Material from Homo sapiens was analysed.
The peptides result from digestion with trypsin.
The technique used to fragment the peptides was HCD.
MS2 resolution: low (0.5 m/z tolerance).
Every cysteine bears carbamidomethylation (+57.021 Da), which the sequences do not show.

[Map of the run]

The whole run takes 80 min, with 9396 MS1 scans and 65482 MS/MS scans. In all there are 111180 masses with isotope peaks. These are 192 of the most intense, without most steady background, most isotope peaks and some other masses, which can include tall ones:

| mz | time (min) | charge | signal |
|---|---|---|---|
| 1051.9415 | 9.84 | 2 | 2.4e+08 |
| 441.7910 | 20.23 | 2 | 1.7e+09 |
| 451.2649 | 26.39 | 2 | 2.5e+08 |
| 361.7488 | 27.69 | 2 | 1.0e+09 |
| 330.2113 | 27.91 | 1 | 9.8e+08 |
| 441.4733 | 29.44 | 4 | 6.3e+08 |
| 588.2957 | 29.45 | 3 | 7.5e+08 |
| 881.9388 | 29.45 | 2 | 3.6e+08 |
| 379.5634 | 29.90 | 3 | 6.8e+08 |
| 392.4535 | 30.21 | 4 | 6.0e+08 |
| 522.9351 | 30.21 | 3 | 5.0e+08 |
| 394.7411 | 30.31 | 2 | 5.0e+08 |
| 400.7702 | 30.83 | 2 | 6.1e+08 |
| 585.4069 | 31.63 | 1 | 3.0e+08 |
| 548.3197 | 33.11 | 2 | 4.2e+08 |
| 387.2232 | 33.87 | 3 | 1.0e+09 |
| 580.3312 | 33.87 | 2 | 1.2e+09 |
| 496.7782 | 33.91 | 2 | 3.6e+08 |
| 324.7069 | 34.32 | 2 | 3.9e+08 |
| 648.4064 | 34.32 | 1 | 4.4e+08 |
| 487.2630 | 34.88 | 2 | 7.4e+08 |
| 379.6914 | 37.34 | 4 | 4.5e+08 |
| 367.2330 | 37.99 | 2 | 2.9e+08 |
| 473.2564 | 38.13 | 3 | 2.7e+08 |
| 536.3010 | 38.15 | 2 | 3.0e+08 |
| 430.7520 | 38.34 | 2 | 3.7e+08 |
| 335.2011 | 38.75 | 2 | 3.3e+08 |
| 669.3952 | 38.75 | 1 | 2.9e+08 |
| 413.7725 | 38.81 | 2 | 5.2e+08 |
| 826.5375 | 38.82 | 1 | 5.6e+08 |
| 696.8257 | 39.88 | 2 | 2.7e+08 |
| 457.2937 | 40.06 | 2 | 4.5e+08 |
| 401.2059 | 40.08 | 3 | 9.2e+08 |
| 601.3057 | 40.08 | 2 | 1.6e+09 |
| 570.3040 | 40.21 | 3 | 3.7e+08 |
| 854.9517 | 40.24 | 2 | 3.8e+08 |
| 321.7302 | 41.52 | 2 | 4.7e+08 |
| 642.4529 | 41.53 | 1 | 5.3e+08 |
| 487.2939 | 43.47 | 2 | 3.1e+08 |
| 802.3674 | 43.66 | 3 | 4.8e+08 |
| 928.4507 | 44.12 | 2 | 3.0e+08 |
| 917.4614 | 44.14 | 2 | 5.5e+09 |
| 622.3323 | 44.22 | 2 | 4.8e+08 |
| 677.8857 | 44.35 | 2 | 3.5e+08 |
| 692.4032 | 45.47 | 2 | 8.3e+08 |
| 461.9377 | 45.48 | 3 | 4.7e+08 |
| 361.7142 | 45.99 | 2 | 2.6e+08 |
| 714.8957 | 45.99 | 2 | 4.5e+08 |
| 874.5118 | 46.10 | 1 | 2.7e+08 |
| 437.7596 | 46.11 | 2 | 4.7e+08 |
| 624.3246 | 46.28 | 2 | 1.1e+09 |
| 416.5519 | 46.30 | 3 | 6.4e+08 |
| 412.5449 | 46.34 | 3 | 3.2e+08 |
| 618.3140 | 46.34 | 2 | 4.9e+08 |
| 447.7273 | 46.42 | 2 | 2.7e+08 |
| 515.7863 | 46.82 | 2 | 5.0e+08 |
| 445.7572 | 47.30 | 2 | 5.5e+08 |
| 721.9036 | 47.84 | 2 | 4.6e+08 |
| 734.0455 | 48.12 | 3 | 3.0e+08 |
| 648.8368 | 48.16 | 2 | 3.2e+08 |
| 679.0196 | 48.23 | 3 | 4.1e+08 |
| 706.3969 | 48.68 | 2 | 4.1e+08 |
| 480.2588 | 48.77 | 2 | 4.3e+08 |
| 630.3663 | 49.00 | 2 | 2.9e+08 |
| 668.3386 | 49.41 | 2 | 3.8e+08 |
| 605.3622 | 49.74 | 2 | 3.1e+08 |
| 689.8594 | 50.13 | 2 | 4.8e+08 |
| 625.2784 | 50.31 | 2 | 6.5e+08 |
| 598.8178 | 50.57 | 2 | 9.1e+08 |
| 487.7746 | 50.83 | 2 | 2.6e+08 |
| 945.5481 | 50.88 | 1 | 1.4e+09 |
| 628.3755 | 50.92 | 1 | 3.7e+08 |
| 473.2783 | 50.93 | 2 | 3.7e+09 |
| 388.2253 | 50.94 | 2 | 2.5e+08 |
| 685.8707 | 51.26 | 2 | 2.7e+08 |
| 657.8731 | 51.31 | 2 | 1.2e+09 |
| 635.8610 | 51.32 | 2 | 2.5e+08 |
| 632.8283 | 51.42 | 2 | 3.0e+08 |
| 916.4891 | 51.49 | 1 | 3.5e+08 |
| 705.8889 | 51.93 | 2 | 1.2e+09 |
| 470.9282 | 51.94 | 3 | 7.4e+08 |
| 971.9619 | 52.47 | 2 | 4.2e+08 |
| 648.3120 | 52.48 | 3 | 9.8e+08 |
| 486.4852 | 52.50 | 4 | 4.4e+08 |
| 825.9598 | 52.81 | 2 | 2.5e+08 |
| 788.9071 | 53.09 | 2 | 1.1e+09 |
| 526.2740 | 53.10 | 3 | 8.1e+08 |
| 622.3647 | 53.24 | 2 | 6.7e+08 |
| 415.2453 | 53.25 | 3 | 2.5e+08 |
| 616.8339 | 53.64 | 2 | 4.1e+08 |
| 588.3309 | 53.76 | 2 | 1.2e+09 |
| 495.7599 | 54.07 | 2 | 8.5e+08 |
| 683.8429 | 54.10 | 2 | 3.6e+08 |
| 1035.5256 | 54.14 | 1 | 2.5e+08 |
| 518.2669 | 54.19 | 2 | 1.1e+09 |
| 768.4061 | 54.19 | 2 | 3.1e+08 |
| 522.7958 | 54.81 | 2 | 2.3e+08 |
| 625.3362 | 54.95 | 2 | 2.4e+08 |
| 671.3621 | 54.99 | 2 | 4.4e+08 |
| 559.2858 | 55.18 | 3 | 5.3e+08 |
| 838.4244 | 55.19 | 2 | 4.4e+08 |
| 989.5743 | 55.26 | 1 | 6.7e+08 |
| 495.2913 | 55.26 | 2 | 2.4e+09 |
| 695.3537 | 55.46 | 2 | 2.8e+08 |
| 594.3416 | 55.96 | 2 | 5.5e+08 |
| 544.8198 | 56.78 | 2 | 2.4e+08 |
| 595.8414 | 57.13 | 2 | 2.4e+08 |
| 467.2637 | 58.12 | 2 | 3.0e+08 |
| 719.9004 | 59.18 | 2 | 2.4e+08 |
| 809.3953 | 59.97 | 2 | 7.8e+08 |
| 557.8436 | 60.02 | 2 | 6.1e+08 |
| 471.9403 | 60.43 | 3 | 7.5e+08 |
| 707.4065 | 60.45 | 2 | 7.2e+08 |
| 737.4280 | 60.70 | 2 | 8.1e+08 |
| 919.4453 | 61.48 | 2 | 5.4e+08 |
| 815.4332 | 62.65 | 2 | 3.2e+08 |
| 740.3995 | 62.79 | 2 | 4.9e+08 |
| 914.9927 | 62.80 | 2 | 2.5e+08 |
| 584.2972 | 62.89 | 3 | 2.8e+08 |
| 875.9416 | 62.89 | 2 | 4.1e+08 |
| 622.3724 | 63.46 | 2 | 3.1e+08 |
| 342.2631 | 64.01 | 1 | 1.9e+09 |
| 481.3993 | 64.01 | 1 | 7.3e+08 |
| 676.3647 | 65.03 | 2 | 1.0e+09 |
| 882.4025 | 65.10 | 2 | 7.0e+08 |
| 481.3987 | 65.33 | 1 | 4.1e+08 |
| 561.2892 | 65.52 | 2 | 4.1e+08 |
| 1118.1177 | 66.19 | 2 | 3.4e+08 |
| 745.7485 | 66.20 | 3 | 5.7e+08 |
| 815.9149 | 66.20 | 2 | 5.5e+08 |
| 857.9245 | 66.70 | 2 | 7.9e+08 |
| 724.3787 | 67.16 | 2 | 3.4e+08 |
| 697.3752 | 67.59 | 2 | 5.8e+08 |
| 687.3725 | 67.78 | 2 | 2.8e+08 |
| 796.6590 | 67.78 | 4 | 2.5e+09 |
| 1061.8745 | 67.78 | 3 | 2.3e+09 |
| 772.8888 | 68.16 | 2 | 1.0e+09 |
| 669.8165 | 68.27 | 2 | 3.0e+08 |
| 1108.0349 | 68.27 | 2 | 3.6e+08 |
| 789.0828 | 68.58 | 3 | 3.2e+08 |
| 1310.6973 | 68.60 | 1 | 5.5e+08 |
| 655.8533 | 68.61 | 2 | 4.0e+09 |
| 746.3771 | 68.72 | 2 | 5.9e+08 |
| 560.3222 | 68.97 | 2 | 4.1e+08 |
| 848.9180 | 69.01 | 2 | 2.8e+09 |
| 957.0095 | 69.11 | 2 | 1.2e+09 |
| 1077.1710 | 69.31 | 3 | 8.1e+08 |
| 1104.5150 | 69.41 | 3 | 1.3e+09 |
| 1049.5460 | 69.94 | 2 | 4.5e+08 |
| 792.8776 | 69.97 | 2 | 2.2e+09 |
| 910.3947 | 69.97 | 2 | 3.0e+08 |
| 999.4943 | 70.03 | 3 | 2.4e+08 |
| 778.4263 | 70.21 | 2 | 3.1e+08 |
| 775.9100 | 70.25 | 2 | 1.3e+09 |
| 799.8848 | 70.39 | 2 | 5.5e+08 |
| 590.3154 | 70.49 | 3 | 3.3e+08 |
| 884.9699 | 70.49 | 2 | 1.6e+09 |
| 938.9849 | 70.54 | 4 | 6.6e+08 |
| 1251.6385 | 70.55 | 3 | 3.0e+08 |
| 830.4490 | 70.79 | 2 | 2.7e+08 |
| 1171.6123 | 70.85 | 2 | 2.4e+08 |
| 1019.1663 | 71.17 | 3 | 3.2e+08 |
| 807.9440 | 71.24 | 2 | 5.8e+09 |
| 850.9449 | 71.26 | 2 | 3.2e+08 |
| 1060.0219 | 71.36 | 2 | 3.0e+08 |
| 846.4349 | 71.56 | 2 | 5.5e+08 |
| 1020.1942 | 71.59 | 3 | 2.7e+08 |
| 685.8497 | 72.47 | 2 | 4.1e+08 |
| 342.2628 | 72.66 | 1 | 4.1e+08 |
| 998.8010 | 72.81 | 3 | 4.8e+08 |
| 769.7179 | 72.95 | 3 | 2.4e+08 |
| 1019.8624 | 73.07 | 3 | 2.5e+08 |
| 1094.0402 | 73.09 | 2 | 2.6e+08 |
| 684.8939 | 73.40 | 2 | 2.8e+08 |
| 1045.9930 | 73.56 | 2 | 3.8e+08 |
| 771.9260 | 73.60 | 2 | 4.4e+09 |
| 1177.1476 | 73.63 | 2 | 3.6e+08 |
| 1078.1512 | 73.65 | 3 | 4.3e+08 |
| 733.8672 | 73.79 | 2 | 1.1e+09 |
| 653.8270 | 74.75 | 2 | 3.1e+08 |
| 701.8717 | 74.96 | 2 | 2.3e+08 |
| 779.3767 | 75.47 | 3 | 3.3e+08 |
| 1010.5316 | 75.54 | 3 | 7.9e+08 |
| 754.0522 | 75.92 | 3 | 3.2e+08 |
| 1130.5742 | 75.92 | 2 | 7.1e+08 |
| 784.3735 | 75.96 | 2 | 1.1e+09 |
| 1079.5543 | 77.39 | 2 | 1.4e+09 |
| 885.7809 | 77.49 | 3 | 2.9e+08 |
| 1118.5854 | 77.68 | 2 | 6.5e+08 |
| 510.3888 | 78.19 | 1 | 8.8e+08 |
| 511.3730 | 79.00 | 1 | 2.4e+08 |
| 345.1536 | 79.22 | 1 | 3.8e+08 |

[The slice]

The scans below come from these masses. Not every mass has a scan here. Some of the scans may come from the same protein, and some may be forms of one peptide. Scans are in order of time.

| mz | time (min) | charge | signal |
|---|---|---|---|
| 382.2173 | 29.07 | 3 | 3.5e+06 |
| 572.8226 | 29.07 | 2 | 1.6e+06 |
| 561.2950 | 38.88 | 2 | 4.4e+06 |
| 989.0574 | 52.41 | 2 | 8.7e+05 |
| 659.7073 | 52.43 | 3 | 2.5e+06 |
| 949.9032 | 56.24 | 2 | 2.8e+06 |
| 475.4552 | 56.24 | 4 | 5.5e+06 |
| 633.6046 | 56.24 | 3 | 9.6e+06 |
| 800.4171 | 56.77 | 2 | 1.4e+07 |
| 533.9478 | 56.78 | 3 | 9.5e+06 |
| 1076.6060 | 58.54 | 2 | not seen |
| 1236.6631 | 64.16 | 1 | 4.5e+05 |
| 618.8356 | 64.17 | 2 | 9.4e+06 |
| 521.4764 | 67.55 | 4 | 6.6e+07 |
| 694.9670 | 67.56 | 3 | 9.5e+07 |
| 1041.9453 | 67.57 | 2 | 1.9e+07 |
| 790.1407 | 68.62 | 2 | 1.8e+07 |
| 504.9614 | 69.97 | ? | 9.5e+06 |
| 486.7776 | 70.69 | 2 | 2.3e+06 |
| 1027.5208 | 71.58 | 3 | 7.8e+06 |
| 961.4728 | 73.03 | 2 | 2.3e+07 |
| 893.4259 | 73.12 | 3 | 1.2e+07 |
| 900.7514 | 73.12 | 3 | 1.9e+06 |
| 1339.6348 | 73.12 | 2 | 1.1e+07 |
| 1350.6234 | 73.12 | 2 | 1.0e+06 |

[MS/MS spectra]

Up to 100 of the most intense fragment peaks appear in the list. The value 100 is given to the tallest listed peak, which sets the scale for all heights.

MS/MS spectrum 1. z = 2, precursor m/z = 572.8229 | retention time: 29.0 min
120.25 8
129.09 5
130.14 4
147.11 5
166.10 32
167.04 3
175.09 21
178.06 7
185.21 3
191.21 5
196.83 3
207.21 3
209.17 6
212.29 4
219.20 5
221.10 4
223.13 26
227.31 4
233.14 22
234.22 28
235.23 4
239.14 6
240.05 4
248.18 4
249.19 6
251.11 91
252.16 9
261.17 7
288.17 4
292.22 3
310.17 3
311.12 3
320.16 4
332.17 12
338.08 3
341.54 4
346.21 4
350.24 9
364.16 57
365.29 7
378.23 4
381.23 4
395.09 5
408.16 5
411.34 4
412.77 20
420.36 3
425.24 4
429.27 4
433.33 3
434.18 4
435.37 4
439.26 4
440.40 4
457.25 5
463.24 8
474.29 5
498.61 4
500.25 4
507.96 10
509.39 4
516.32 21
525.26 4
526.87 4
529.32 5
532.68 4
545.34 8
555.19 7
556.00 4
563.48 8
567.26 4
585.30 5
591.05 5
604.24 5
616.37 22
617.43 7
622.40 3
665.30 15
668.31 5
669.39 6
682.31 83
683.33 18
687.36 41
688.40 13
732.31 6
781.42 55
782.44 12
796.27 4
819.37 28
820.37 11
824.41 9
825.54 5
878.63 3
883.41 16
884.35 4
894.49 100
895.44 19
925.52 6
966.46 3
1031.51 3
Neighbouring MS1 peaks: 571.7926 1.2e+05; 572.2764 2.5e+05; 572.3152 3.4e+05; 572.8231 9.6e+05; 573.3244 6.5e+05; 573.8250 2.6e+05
Likeliest peptide: IHLVPCHLR 0.99
From: Aromatic-L-amino-acid decarboxylase (DDC, P20711)
Peak assignments:
y7 894.49
b2 251.11
y5 682.31
b3 364.16
y6 781.42
a2 223.13
b2-H2O 233.14
y1 175.09
y8^2 516.32
y7 iso1 895.44
y5 iso1 683.33
y5-NH3 665.30
y6 iso1 782.44
b4 463.24
b3 iso1 365.29
y4 585.30
y3-NH3 408.16
y2 288.17
y3 425.24
b3-H2O 346.21
y8 1031.51

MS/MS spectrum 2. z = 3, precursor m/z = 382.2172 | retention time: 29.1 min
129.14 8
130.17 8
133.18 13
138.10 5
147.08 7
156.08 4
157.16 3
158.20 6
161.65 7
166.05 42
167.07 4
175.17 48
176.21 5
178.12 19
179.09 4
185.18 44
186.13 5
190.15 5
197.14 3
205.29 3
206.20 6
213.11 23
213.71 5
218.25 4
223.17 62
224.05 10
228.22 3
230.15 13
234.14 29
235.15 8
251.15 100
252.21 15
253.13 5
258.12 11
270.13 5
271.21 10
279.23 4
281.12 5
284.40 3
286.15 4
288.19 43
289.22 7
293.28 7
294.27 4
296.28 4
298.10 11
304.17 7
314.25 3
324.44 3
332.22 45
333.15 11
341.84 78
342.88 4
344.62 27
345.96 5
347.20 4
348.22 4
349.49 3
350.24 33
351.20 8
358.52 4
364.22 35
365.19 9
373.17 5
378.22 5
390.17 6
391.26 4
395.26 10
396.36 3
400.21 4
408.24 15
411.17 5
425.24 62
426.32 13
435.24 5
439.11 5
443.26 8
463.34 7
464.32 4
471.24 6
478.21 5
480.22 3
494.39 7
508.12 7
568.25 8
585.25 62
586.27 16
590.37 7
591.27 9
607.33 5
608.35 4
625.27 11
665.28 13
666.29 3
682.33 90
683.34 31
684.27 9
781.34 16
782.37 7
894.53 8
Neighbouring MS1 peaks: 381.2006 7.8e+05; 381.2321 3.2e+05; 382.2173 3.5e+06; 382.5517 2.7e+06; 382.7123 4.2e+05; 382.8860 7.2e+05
Same neutral mass as scan 1, at another charge and at about the same time. The peaks in common include that scan's b4, y1, y2, y3, y4, y5, y6 and y7.
Likeliest peptide: IHLVPCHLR 0.99
From: Aromatic-L-amino-acid decarboxylase (DDC, P20711)
Peak assignments:
b2 251.15
y5 682.33
y5^2 341.84
y4 585.25
y3 425.24
a2 223.17
y1 175.17
y2 288.19
b3 364.22
y5 iso1 683.34
y8^3 344.62
y3^2 213.11
y4 iso1 586.27
y6 781.34
y3-NH3 408.24
y5-NH3 665.28
y3 iso1 426.32
y2-NH3 271.21
b3 iso1 365.19
y4-NH3 568.25
y7 894.53
b4 463.34
y6 iso1 782.37
y5-NH3 iso1 666.29

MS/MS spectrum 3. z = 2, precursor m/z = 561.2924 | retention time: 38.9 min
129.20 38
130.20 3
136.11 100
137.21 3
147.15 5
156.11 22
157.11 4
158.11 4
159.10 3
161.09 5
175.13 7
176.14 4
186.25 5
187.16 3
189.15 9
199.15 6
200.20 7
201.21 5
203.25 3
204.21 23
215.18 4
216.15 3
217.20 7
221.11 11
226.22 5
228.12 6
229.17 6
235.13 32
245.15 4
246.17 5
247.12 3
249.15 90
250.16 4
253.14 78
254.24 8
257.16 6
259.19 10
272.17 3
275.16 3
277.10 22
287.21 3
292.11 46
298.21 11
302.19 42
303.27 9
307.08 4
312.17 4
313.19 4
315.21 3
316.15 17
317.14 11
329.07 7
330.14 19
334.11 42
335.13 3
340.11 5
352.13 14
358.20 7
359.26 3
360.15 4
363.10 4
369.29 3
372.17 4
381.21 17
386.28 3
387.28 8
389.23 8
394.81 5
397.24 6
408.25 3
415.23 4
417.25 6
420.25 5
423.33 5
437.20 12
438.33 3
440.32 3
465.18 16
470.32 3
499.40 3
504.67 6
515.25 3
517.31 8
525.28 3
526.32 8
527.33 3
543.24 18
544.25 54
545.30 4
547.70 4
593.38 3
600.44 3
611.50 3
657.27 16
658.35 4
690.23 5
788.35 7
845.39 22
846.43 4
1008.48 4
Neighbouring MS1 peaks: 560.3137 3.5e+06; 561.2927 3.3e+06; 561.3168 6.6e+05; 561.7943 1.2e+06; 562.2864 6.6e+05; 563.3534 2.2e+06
Likeliest peptide: LYGMIYKPH 0.50 / LYGMLYKPH 0.50
The I/L forms fit the peaks equally well.
From: Dipeptidyl peptidase 9 (DPP9, Q86TI2) (or a close relative)
Peak assignments, assuming the first:
imm(Y) 136.11
a2 249.15
y2 253.14
y4 544.25
b3 334.11
y2-H2O 235.13
y1 156.11
b2 277.10
y7 845.39
b3-H2O 316.15
y3 381.21
b4 465.18
y5 657.27
a4 437.20
b2-H2O 259.19
y6 788.35
y8 1008.48
y4 iso1 545.30
y7 iso1 846.43
y5 iso1 658.35

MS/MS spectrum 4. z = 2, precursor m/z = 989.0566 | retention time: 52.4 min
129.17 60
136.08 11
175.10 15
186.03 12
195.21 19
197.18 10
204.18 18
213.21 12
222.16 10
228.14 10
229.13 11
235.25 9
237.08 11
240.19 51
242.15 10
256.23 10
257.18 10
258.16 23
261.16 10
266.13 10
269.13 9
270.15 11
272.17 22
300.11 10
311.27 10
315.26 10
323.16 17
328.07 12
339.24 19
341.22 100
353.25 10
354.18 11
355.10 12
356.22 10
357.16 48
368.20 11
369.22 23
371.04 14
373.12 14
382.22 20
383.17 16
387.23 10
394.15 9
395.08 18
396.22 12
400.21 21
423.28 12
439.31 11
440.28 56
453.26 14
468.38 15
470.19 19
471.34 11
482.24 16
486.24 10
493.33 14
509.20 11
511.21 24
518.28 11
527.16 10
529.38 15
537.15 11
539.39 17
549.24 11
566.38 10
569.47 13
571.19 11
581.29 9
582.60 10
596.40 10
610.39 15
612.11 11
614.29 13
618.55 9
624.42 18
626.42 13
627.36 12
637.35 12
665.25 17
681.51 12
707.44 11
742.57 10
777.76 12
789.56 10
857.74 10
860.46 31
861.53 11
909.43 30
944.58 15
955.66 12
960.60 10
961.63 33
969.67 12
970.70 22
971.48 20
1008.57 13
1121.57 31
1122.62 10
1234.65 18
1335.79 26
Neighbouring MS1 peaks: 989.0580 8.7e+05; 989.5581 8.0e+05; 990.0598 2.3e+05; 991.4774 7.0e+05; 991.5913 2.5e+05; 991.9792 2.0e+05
Likeliest peptide: EKVGDITILVNNAAVVHGK 0.99
From: Short-chain dehydrogenase/reductase 3 (DHRS3, O75911)
Peak assignments:
y3 341.22
y1-H2O 129.17
y4 440.28
b2-H2O 240.19
b3 357.16
y17^2 860.46
y11 1121.57
y9 909.43
y13 1335.79
b5-H2O 511.21
b2 258.16
b3-H2O 339.24
y12 1234.65
b6-H2O 624.42
y2 204.18
y3-H2O 323.16
y5 539.39
y6 610.39
b5 529.38
a6 614.29
y10 1008.57
b9 969.67
y7 681.51
y4-NH3 423.28
y11 iso1 1122.62

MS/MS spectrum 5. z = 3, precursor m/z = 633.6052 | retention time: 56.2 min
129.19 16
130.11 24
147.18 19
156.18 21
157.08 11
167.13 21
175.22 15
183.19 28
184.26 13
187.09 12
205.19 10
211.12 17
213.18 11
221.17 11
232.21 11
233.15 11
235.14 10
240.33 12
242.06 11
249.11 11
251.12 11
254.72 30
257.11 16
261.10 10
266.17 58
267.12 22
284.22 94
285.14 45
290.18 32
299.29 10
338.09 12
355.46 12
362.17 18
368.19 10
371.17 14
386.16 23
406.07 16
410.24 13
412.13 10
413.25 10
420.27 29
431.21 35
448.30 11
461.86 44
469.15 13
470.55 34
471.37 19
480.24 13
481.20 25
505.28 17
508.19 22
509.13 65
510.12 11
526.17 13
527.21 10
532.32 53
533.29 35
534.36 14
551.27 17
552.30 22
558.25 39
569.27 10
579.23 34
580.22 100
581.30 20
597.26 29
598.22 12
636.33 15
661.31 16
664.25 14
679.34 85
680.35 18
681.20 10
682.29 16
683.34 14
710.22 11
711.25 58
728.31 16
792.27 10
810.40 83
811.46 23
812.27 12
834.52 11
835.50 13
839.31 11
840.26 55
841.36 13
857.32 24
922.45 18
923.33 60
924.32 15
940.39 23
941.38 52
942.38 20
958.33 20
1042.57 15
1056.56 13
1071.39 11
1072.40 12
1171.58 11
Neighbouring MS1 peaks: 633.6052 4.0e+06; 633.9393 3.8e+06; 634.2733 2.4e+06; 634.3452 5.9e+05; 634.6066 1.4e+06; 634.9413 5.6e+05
Likeliest peptide: QMEHAMETMMFTFHK 0.99
From: Protein S100-A10 (S100A10, P60903)
Peak assignments:
b5-NH3 580.22
y2 284.22
y5 679.34
y6 810.40
b4-NH3 509.13
b6-NH3 711.25
y2-H2O 266.17
y4 532.32
y7 941.38
y3 431.21
b5-H2O 579.23
b5 597.26
b7 857.32
y1-NH3 130.11
b8-H2O 940.39
y6 iso1 811.46
b4-H2O 508.19
b8 958.33
y7 iso1 942.38
b5-NH3 iso1 581.30
y1 147.18
y5 iso1 680.35
b6 728.31
y5-H2O 661.31
y8 1042.57
b3-H2O 371.17
b4 526.17
b5 iso1 598.22
b7-H2O 839.31
y9 1171.58
b2-H2O 242.06
b9-H2O 1071.39
b4-NH3 iso1 510.12
b5^2 299.29
a5 569.27

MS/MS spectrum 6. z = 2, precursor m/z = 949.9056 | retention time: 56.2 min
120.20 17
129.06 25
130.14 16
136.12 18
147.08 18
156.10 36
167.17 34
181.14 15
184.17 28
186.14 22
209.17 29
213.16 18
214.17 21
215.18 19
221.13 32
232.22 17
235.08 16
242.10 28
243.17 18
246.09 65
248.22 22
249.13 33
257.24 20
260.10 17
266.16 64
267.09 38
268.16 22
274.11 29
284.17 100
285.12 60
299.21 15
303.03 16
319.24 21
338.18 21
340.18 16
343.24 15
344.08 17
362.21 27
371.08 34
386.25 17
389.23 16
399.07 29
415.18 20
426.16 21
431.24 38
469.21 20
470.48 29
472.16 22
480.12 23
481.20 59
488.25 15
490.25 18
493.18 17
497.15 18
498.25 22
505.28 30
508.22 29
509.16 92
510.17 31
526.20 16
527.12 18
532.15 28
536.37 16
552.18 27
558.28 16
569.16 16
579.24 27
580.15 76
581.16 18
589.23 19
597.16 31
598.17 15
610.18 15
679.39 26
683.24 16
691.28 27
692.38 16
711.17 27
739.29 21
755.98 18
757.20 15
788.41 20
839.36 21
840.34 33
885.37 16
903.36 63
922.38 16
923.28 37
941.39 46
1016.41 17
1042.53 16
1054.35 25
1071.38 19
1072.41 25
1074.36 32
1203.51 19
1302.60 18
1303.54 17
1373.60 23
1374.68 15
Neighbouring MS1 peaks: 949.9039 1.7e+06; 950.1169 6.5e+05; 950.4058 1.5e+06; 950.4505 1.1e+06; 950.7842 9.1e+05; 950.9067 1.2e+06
Same neutral mass as scan 5, at another charge and at about the same time. Shared peaks include scan 5's b5, y1, y2, y3, y4, y5, y7 and y8.
Likeliest peptide: QMEHAMETMMFTFHK 0.99
From: Protein S100-A10 (S100A10, P60903)
Peak assignments:
y2 284.17
b4-NH3 509.16
b5-NH3 580.15
y2-H2O 266.16
y7 941.39
y3 431.24
b3-H2O 371.08
b5 597.16
b4-NH3 iso1 510.17
b4-H2O 508.22
b2-H2O 242.10
y4 532.15
b6-NH3 711.17
b5-H2O 579.24
y5 679.39
b9-NH3 1072.41
y1-H2O 129.06
y11 1373.60
a4 498.25
b7-H2O 839.36
b9-H2O 1071.38
b10-NH3 1203.51
y1 147.08
b5-NH3 iso1 581.16
y10 1302.60
y12^2 755.98
imm(F) 120.20
y10 iso1 1303.54
a2 232.22
b2 260.10
a5 569.16
b4 526.20
y8 1042.53
b3 389.23
b5 iso1 598.17
y11 iso1 1374.68

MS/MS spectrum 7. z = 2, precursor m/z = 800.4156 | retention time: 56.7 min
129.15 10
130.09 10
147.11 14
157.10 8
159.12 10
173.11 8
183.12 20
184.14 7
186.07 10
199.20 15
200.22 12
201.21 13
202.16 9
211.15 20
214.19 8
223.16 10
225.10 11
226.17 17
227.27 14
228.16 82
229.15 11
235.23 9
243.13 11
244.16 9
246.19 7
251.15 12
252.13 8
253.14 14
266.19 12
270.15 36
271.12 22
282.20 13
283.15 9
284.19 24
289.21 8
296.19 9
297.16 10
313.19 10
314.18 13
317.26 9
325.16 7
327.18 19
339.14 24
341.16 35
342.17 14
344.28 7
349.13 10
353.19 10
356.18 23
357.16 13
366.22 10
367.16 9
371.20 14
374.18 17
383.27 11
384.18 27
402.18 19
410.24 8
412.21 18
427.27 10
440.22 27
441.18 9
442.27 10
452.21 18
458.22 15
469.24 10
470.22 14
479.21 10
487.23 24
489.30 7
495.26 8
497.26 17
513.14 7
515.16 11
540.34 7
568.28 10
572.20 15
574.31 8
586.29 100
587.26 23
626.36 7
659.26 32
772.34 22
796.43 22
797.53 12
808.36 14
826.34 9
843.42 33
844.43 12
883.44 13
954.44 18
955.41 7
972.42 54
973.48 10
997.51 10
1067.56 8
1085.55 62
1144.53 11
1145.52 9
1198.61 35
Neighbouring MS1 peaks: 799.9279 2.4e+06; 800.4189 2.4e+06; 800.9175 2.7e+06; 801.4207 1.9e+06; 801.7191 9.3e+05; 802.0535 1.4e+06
Likeliest peptide: GGSSLLIEALSNSSHK 0.99
From: Translational activator of cytochrome c oxidase 1 (TACO1, Q9BSH4)
Peak assignments:
y10 1085.55
y9 972.42
y11 1198.61
y8 843.42
y6 659.26
b5-H2O 384.18
y4-H2O 440.22
a6 487.23
y2 284.19
y7 772.34
b5 402.18
y9-H2O 954.44
b6-H2O 497.26
a5 374.18
y4 458.22
y5 572.20
y3 371.20
y1 147.11
y8 iso1 844.43
b6 515.16
y9 iso1 973.48
y3-H2O 353.19
y8-NH3 826.34
b4 289.21
y10-H2O 1067.56

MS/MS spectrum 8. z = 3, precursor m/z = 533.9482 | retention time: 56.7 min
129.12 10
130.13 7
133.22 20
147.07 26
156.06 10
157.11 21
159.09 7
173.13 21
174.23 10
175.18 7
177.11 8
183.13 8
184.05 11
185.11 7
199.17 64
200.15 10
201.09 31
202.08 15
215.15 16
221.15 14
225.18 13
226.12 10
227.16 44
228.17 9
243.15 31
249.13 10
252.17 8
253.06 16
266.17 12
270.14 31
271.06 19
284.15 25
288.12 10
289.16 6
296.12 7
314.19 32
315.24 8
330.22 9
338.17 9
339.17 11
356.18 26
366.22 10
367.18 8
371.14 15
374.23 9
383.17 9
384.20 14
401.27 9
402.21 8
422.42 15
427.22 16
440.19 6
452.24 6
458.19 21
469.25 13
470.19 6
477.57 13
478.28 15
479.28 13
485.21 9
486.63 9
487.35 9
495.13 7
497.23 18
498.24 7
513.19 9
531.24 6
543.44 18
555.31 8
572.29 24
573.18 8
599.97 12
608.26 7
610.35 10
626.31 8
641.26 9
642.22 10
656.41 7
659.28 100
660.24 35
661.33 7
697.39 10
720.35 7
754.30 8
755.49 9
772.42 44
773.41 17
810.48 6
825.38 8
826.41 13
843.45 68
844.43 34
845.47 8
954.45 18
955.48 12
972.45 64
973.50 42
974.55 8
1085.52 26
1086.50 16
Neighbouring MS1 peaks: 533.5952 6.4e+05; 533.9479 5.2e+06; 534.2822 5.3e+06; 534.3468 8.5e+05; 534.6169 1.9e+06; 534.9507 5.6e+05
The same neutral mass as scan 7, at another charge and at about the same time. Shared peaks include that scan's y3, y4, y5, y6, y7, y8, y9 and y10.
Likeliest peptide: GGSSLLIEALSNSSHK 0.99
From: Translational activator of cytochrome c oxidase 1 (TACO1, Q9BSH4)
Peak assignments:
y6 659.28
y8 843.45
y9 972.45
y7 772.42
y9 iso1 973.50
y6 iso1 660.24
y8 iso1 844.43
y1 147.07
y10 1085.52
y2 284.15
y5 572.29
y4 458.19
y10^2 543.44
b6-H2O 497.23
y7 iso1 773.41
y10 iso1 1086.50
y3 371.14
y8^2 422.42
b5-H2O 384.20
y8-NH3 826.41
y11^2 599.97
y2-H2O 266.17
b3-H2O 184.05
y6-NH3 642.22
y1-H2O 129.12
b7-H2O 610.35
y6-H2O 641.26
y6^2 330.22
y9^2 486.63
y5 iso1 573.18
y7-H2O 754.30
b5 402.21
y12^2 656.41
b6-H2O iso1 498.24
y4-H2O 440.19
b9-H2O 810.48

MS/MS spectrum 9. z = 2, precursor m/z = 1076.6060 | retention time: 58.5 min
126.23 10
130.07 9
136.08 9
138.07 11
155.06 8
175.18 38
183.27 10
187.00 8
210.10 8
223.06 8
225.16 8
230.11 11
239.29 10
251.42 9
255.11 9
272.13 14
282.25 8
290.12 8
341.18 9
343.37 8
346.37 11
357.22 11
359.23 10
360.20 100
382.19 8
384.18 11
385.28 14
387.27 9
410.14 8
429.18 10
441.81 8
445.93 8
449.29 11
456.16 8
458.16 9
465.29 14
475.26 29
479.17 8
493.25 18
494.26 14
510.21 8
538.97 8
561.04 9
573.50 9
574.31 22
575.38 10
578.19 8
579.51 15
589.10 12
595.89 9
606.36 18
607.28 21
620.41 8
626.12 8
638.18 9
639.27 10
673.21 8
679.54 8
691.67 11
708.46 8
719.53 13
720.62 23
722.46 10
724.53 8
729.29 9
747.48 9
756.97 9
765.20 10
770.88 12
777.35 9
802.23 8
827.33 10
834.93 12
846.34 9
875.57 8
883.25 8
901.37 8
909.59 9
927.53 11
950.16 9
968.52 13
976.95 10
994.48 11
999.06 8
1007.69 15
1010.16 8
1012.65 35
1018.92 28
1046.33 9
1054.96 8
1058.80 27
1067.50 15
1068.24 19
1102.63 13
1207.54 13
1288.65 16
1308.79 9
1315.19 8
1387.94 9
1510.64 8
Likeliest peptide: DRLPLAVVGSNTIIEVN(+0.98)GKR 0.85 / other 0.15
From: Septin-7 (SEPTIN7, Q16181)
Peak assignments:
y3 360.20
y1 175.18
y9-H2O 1012.65
y4 475.26
y5 574.31
y12 1288.65
parent-H2O^2 1067.50
b4-NH3 465.29
b3 385.28
b2 272.13
a3 357.22
y5 iso1 575.38
b2-NH3 255.11
a13 1308.79
b7-H2O 747.48
b5-NH3 578.19

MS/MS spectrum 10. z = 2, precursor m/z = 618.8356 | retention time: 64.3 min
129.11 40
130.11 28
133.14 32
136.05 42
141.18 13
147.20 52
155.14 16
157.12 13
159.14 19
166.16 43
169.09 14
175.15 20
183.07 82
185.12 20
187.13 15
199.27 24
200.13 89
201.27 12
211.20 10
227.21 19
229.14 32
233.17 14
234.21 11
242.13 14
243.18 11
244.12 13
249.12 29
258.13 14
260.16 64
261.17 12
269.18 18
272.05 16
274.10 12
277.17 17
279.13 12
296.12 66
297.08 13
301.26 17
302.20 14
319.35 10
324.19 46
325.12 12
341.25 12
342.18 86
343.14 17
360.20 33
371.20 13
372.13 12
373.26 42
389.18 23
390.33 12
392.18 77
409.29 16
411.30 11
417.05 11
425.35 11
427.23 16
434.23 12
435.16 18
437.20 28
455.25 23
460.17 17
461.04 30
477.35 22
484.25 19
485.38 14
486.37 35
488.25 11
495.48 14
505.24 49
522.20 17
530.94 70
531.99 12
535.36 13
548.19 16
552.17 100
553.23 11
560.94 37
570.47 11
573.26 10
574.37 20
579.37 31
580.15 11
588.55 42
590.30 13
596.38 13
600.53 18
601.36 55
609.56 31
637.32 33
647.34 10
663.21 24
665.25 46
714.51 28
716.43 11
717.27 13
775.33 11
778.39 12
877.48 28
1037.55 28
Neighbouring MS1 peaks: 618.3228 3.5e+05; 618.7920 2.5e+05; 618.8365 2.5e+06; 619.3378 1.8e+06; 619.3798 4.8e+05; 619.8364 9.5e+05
Likeliest peptide: AQCYIDLIIK 0.99
From: Coatomer subunit beta (COPB1, P53618)
Peak assignments:
b2 200.13
b3-H2O 342.18
b2-NH3 183.07
y2 260.16
y5 601.36
y1 147.20
b4-H2O 505.24
y3 373.26
imm(Y) 136.05
y1-H2O 129.11
y4 486.37
b3 360.20
parent-H2O^2 609.56
y6 714.51
y8 1037.55
y7 877.48
y5^2 301.26

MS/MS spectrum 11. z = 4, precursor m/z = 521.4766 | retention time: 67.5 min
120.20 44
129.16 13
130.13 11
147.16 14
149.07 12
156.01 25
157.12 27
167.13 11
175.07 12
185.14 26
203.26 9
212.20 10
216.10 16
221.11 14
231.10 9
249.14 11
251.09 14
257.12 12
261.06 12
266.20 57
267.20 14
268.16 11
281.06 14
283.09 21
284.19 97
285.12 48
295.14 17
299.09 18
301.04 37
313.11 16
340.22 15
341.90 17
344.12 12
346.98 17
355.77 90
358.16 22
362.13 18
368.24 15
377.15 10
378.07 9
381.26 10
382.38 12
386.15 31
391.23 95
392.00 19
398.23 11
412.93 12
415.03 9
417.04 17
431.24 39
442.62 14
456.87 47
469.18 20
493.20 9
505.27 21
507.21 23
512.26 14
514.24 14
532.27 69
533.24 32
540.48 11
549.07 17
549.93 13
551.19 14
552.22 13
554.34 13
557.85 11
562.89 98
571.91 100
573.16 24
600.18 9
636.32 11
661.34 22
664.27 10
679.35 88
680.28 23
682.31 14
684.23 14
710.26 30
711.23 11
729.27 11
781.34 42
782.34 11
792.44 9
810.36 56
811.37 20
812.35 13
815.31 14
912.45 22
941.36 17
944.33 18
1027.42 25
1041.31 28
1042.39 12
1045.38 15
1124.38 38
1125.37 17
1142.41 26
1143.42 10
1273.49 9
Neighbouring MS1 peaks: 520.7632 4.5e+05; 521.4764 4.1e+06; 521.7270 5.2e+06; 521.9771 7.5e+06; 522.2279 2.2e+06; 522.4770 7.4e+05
Relative to scan 6, this peptide measures about 184.08 Da heavier. Recurring here: scan 6's y1, y2, y3, y4, y5 and y7. Moved by the same mass: scan 6's b3 to 573.16 (b5 here), b4 to 710.26 (b6 here), b5 to 781.34 (b7 here).
Likeliest peptide: PSQMEHAMETMMFTFHK 0.99
From: Protein S100-A10 (S100A10, P60903)
Peak assignments:
b10^2 571.91
b10-H2O^2 562.89
y2 284.19
b7^2 or y9^3 391.23
b6^2 355.77
y5 679.35
y4 532.27
y2-H2O 266.20
y6 810.36
b8^2 456.87
imm(F) 120.20
b7 781.34
y3 431.24
y4 iso1 533.24
b6 710.26
b9 1041.31
a2 157.12
b10 1142.41
b2 185.14
b5 573.16
y5 iso1 680.28
y5-H2O 661.34
b8 912.45
y6 iso1 811.37
b3-H2O 295.14
y7 941.36
b3 313.11
a6 682.31
y1 147.16
y4-H2O 514.24
b7 iso1 782.34
b6 iso1 711.23
b10 iso1 1143.42
b11 1273.49

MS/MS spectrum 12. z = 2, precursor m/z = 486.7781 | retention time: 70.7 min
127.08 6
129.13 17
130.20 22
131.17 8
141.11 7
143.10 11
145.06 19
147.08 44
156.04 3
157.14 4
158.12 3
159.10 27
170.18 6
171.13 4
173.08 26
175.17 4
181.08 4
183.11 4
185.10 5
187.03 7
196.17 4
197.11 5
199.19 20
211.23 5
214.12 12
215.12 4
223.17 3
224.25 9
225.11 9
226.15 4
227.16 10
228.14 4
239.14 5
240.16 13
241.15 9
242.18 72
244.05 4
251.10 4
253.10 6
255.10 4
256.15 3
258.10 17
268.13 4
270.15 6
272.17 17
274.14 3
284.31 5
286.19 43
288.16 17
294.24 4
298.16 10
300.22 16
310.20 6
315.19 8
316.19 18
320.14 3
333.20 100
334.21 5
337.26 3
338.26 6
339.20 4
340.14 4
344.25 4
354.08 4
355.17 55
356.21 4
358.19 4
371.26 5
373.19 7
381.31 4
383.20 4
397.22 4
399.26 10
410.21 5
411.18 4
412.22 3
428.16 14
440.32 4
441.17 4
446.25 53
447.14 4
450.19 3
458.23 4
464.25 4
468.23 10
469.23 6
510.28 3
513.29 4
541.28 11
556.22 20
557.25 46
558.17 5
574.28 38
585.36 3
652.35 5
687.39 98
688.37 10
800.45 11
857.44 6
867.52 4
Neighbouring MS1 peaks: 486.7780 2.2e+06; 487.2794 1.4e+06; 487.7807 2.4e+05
Likeliest peptide: DGLLQLWK 0.99
From: Pleckstrin homology-like domain family A member 1 (PHLDA1, Q8WV24)
Peak assignments:
y2 333.20
y5 687.39
y3 446.25
y4-NH3 557.25
y1 147.08
b3 286.19
y4 574.28
imm(W) 159.10
b2 173.08
a2 145.06
y2-NH3 316.19
y1-H2O 129.13
a3 258.10
y4^2 288.16
y3-H2O 428.16
y6 800.45
b4 399.26
y5 iso1 688.37
y2-H2O 315.19
y7 857.44
y4-NH3 iso1 558.17
y3 iso1 447.14
b3-H2O 268.13
b5-NH3 510.28

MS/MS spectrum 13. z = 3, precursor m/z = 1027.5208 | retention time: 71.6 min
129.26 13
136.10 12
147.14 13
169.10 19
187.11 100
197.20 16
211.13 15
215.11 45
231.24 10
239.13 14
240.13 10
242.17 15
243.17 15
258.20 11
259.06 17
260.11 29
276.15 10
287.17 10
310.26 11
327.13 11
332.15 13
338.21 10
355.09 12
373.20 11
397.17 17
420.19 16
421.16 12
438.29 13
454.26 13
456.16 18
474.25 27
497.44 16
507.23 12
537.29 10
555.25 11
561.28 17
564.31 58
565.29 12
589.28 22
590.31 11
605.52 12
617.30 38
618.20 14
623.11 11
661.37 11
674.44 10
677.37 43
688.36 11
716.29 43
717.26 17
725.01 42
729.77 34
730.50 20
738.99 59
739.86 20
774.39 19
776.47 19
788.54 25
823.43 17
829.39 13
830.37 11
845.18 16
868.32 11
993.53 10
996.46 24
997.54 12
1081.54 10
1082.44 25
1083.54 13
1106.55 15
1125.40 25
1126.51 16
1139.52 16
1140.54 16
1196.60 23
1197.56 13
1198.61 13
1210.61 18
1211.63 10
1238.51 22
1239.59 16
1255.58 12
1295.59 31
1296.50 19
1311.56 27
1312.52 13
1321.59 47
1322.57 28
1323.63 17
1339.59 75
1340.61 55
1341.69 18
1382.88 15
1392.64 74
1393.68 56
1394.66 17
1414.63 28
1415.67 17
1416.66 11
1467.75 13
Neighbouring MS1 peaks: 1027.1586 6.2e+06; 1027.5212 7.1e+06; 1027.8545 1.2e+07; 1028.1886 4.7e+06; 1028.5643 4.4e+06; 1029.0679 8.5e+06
Likeliest peptide: TLTGTVIDSGDGVTHVIPVAEGYVIGSCIK with a sodium ion in place of a proton (+21.982 Da); the site is not settled 0.90
From: Actin-related protein 3 (ACTR3, P61158)
Peak assignments:
a2 187.11
b14 1339.59
y13 1392.64
b15^2 738.99
y5 564.31
y13 iso1 1393.68
b14 iso1 1340.61
b14-H2O 1321.59
b2 215.11
y6 677.37
b15-H2O^2 729.77
y12 1295.59
y2 260.11
b14-H2O iso1 1322.57
a14 1311.56
b5 474.25
b16^2 788.54
b11 1082.44
y10 1125.40
y9 996.46
y11 1196.60
b13 1238.51
y12 iso1 1296.50
y7 776.47
b5-H2O 456.16
b8 823.43
b17^2 845.18
b13 iso1 1239.59
b12 1139.52
y3 420.19
y10 iso1 1126.51
y2-H2O 242.17
y1 147.14
y11 iso1 1197.56
b11 iso1 1083.54
b29^2 1467.75
y9 iso1 997.54
y5 iso1 565.29
imm(Y) 136.10
y4 507.23
b6-H2O 555.25
b4 373.20

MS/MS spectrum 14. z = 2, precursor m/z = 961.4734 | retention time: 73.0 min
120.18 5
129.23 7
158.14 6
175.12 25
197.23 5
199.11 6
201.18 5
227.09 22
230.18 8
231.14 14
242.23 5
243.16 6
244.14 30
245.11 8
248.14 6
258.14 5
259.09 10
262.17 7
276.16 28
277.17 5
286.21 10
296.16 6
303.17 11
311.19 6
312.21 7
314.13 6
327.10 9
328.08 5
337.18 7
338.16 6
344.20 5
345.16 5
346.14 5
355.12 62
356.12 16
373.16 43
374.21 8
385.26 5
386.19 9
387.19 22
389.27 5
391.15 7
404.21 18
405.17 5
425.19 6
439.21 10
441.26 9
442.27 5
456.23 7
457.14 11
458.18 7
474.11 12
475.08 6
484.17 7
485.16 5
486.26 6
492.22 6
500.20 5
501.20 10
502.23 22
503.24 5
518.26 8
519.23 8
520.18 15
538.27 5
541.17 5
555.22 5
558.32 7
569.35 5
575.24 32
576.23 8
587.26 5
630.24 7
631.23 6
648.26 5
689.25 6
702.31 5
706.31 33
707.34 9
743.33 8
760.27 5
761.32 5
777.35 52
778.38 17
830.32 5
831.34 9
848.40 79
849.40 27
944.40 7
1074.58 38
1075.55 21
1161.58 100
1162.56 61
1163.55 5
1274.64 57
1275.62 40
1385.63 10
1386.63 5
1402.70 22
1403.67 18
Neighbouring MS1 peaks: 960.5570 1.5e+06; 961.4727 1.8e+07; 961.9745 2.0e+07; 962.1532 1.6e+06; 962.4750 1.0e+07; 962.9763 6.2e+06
Likeliest peptide: EDQFQLSLLAAMGNTQR 0.99
From: Coatomer subunit beta (COPB1, P53618)
Peak assignments:
y11 1161.58
y8 or b7 848.40
b3-H2O 355.12
y11 iso1 1162.56
y12 1274.64
y7 777.35
b3 373.16
y12 iso1 1275.62
y10 1074.58
y6 706.31
y5 575.24
y1 175.12
y3-NH3 387.19
b2-H2O 227.09
y13 1402.70
b4-H2O 502.23
y10 iso1 1075.55
y3 404.21
y13 iso1 1403.67
y7 iso1 778.38
b4 520.18
y2 303.17
y4-NH3 501.20
y2-NH3 286.21
y13-NH3 1385.63
y3-H2O 386.19
y6 iso1 707.34
b7-NH3 831.34
b6-H2O 743.33
y4 518.26
b2 245.11
b3 iso1 374.21
y5 iso1 576.23
b5-H2O 630.24
y5-NH3 558.32
y6-NH3 689.25
a4 492.22
y1-NH3 158.14
y3 iso1 405.17
y4-H2O 500.20
y7-NH3 760.27
imm(F) 120.18
a3 345.16
b5 648.26
b6 761.32

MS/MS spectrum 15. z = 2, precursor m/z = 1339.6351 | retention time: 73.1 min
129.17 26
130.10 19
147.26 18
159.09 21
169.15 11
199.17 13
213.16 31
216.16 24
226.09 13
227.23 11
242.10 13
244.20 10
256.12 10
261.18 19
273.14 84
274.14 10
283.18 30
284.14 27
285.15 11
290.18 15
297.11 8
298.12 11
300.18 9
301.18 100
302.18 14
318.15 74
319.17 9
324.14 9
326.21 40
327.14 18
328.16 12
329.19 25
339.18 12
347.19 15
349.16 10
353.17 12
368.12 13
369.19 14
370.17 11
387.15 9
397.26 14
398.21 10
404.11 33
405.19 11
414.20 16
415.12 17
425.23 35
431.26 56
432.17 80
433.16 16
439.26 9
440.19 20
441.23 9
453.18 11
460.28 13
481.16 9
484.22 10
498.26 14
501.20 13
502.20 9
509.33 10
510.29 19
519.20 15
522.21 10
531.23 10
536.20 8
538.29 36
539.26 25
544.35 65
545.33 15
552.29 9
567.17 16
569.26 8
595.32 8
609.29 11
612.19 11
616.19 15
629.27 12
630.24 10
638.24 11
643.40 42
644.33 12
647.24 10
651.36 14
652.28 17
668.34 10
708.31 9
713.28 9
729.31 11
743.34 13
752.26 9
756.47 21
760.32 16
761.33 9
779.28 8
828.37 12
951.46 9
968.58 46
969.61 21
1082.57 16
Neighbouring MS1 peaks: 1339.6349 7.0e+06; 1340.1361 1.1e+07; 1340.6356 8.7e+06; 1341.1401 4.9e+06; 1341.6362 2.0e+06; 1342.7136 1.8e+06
Likeliest peptide: NWMSQLQANAYCENPDIVLIGNK 0.99
From: Ras-related protein Rab-27B (RAB27B, O00194)
Peak assignments:
b2 301.18
a2 273.14
b3 432.17
y3 318.15
y5 544.35
y4 431.26
y9 968.58
y6 643.40
a3 404.11
b2-H2O 283.18
y9 iso1 969.61
y7 756.47
imm(W) 159.09
y2 261.18
y1 147.26
b3-NH3 415.12
b3 iso1 433.16
b6 760.32
b3-H2O or y4-NH3 414.20
y10 1082.57
y5 iso1 545.33
b4 519.20
b6-NH3 743.34
b4-H2O 501.20
b5-H2O 629.27
y6 iso1 644.33
b5 647.24
b6 iso1 761.33
y3-H2O 300.18

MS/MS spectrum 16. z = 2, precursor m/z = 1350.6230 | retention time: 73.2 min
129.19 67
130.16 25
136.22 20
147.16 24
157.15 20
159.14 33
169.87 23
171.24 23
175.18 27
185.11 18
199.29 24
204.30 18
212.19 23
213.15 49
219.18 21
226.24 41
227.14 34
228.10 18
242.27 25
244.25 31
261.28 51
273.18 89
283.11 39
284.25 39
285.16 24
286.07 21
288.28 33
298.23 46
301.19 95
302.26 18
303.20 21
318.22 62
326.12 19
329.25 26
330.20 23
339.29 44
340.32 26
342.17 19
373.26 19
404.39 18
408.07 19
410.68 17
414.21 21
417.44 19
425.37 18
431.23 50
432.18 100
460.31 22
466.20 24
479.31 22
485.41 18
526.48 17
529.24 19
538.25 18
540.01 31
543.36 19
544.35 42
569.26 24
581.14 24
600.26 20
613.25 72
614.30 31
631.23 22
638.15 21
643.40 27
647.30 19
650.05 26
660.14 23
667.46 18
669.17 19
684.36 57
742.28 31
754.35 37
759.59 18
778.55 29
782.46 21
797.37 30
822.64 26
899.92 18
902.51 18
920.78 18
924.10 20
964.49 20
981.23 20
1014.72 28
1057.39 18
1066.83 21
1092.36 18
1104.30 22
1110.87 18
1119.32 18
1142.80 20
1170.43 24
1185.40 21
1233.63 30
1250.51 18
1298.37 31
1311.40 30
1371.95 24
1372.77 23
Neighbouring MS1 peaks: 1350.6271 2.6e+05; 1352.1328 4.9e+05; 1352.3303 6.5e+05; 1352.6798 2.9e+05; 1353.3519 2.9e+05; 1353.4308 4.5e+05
Against scan 15, this peptide measures about 21.98 Da heavier. Shared peaks include scan 15's b3, b5, y1, y2, y3, y4, y5 and y6.
Likeliest peptide: NWMSQLQANAYCENPDIVLIGNK and a sodium ion in place of a proton (+21.982 Da), position not fixed by the fragments 0.90
From: Ras-related protein Rab-27B (RAB27B, O00194)
Peak assignments:
b3 432.18
b2 301.19
a2 273.18
y1-H2O 129.19
y3 318.22
y2 261.28
y4 431.23
y5 544.35
b2-H2O 283.11
imm(W) 159.14
b6-H2O 742.28
y11 1233.63
y6 643.40
y1 147.16
b3-H2O or y4-NH3 414.21
imm(Y) 136.22
b5 647.30

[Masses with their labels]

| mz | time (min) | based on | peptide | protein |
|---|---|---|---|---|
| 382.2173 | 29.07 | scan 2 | IHLVPCHLR | DDC |
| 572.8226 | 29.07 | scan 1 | IHLVPCHLR | DDC |
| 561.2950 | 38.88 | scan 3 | LYGMIYKPH (I or L uncertain) | DPP9 (or a close relative) |
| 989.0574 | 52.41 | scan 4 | EKVGDITILVNNAAVVHGK | DHRS3 |
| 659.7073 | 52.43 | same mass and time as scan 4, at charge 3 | EKVGDITILVNNAAVVHGK | DHRS3 |
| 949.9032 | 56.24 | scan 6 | QMEHAMETMMFTFHK | S100A10 |
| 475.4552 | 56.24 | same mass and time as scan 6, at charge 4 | QMEHAMETMMFTFHK | S100A10 |
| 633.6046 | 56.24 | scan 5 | QMEHAMETMMFTFHK | S100A10 |
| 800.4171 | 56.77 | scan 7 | GGSSLLIEALSNSSHK | TACO1 |
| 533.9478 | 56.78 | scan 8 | GGSSLLIEALSNSSHK | TACO1 |
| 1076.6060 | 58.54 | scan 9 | DRLPLAVVGSNTIIEVN(+0.98)GKR | SEPTIN7 |
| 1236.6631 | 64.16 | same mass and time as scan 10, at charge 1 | AQCYIDLIIK | COPB1 |
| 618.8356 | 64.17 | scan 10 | AQCYIDLIIK | COPB1 |
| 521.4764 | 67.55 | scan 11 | PSQMEHAMETMMFTFHK | S100A10 |
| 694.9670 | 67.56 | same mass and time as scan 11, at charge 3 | PSQMEHAMETMMFTFHK | S100A10 |
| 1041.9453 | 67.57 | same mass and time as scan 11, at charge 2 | PSQMEHAMETMMFTFHK | S100A10 |
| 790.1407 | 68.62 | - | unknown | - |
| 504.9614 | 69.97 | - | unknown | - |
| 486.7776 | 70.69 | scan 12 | DGLLQLWK | PHLDA1 |
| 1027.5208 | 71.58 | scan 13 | TLTGTVIDSGDGVTHVIPVAEGYVIGSCIK plus a sodium ion in place of a proton (+21.982 Da), site not determined | ACTR3 |
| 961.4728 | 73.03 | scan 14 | EDQFQLSLLAAMGNTQR | COPB1 |
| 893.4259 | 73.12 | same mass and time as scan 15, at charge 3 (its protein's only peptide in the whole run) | NWMSQLQANAYCENPDIVLIGNK | RAB27B (rests on one peptide) |
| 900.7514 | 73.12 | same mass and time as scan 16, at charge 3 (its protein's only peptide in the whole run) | NWMSQLQANAYCENPDIVLIGNK with a sodium ion in place of a proton (+21.982 Da) (unlocalised) | RAB27B (rests on one peptide) |
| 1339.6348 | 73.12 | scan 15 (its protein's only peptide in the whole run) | NWMSQLQANAYCENPDIVLIGNK | RAB27B (rests on one peptide) |
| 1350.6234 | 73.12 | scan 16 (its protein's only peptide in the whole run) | NWMSQLQANAYCENPDIVLIGNK with a sodium ion in place of a proton (+21.982 Da); the site is not settled | RAB27B (rests on one peptide) |

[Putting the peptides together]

- Scans 5, 6 and 11: 2 peptides of Protein S100-A10 (S100A10, P60903). These scans cover residues 2-18 of its 97 residues.
- Scans 10 and 14: 2 peptides of Coatomer subunit beta (COPB1, P53618). These scans cover residues 282-291 and 686-702 of its 953 residues.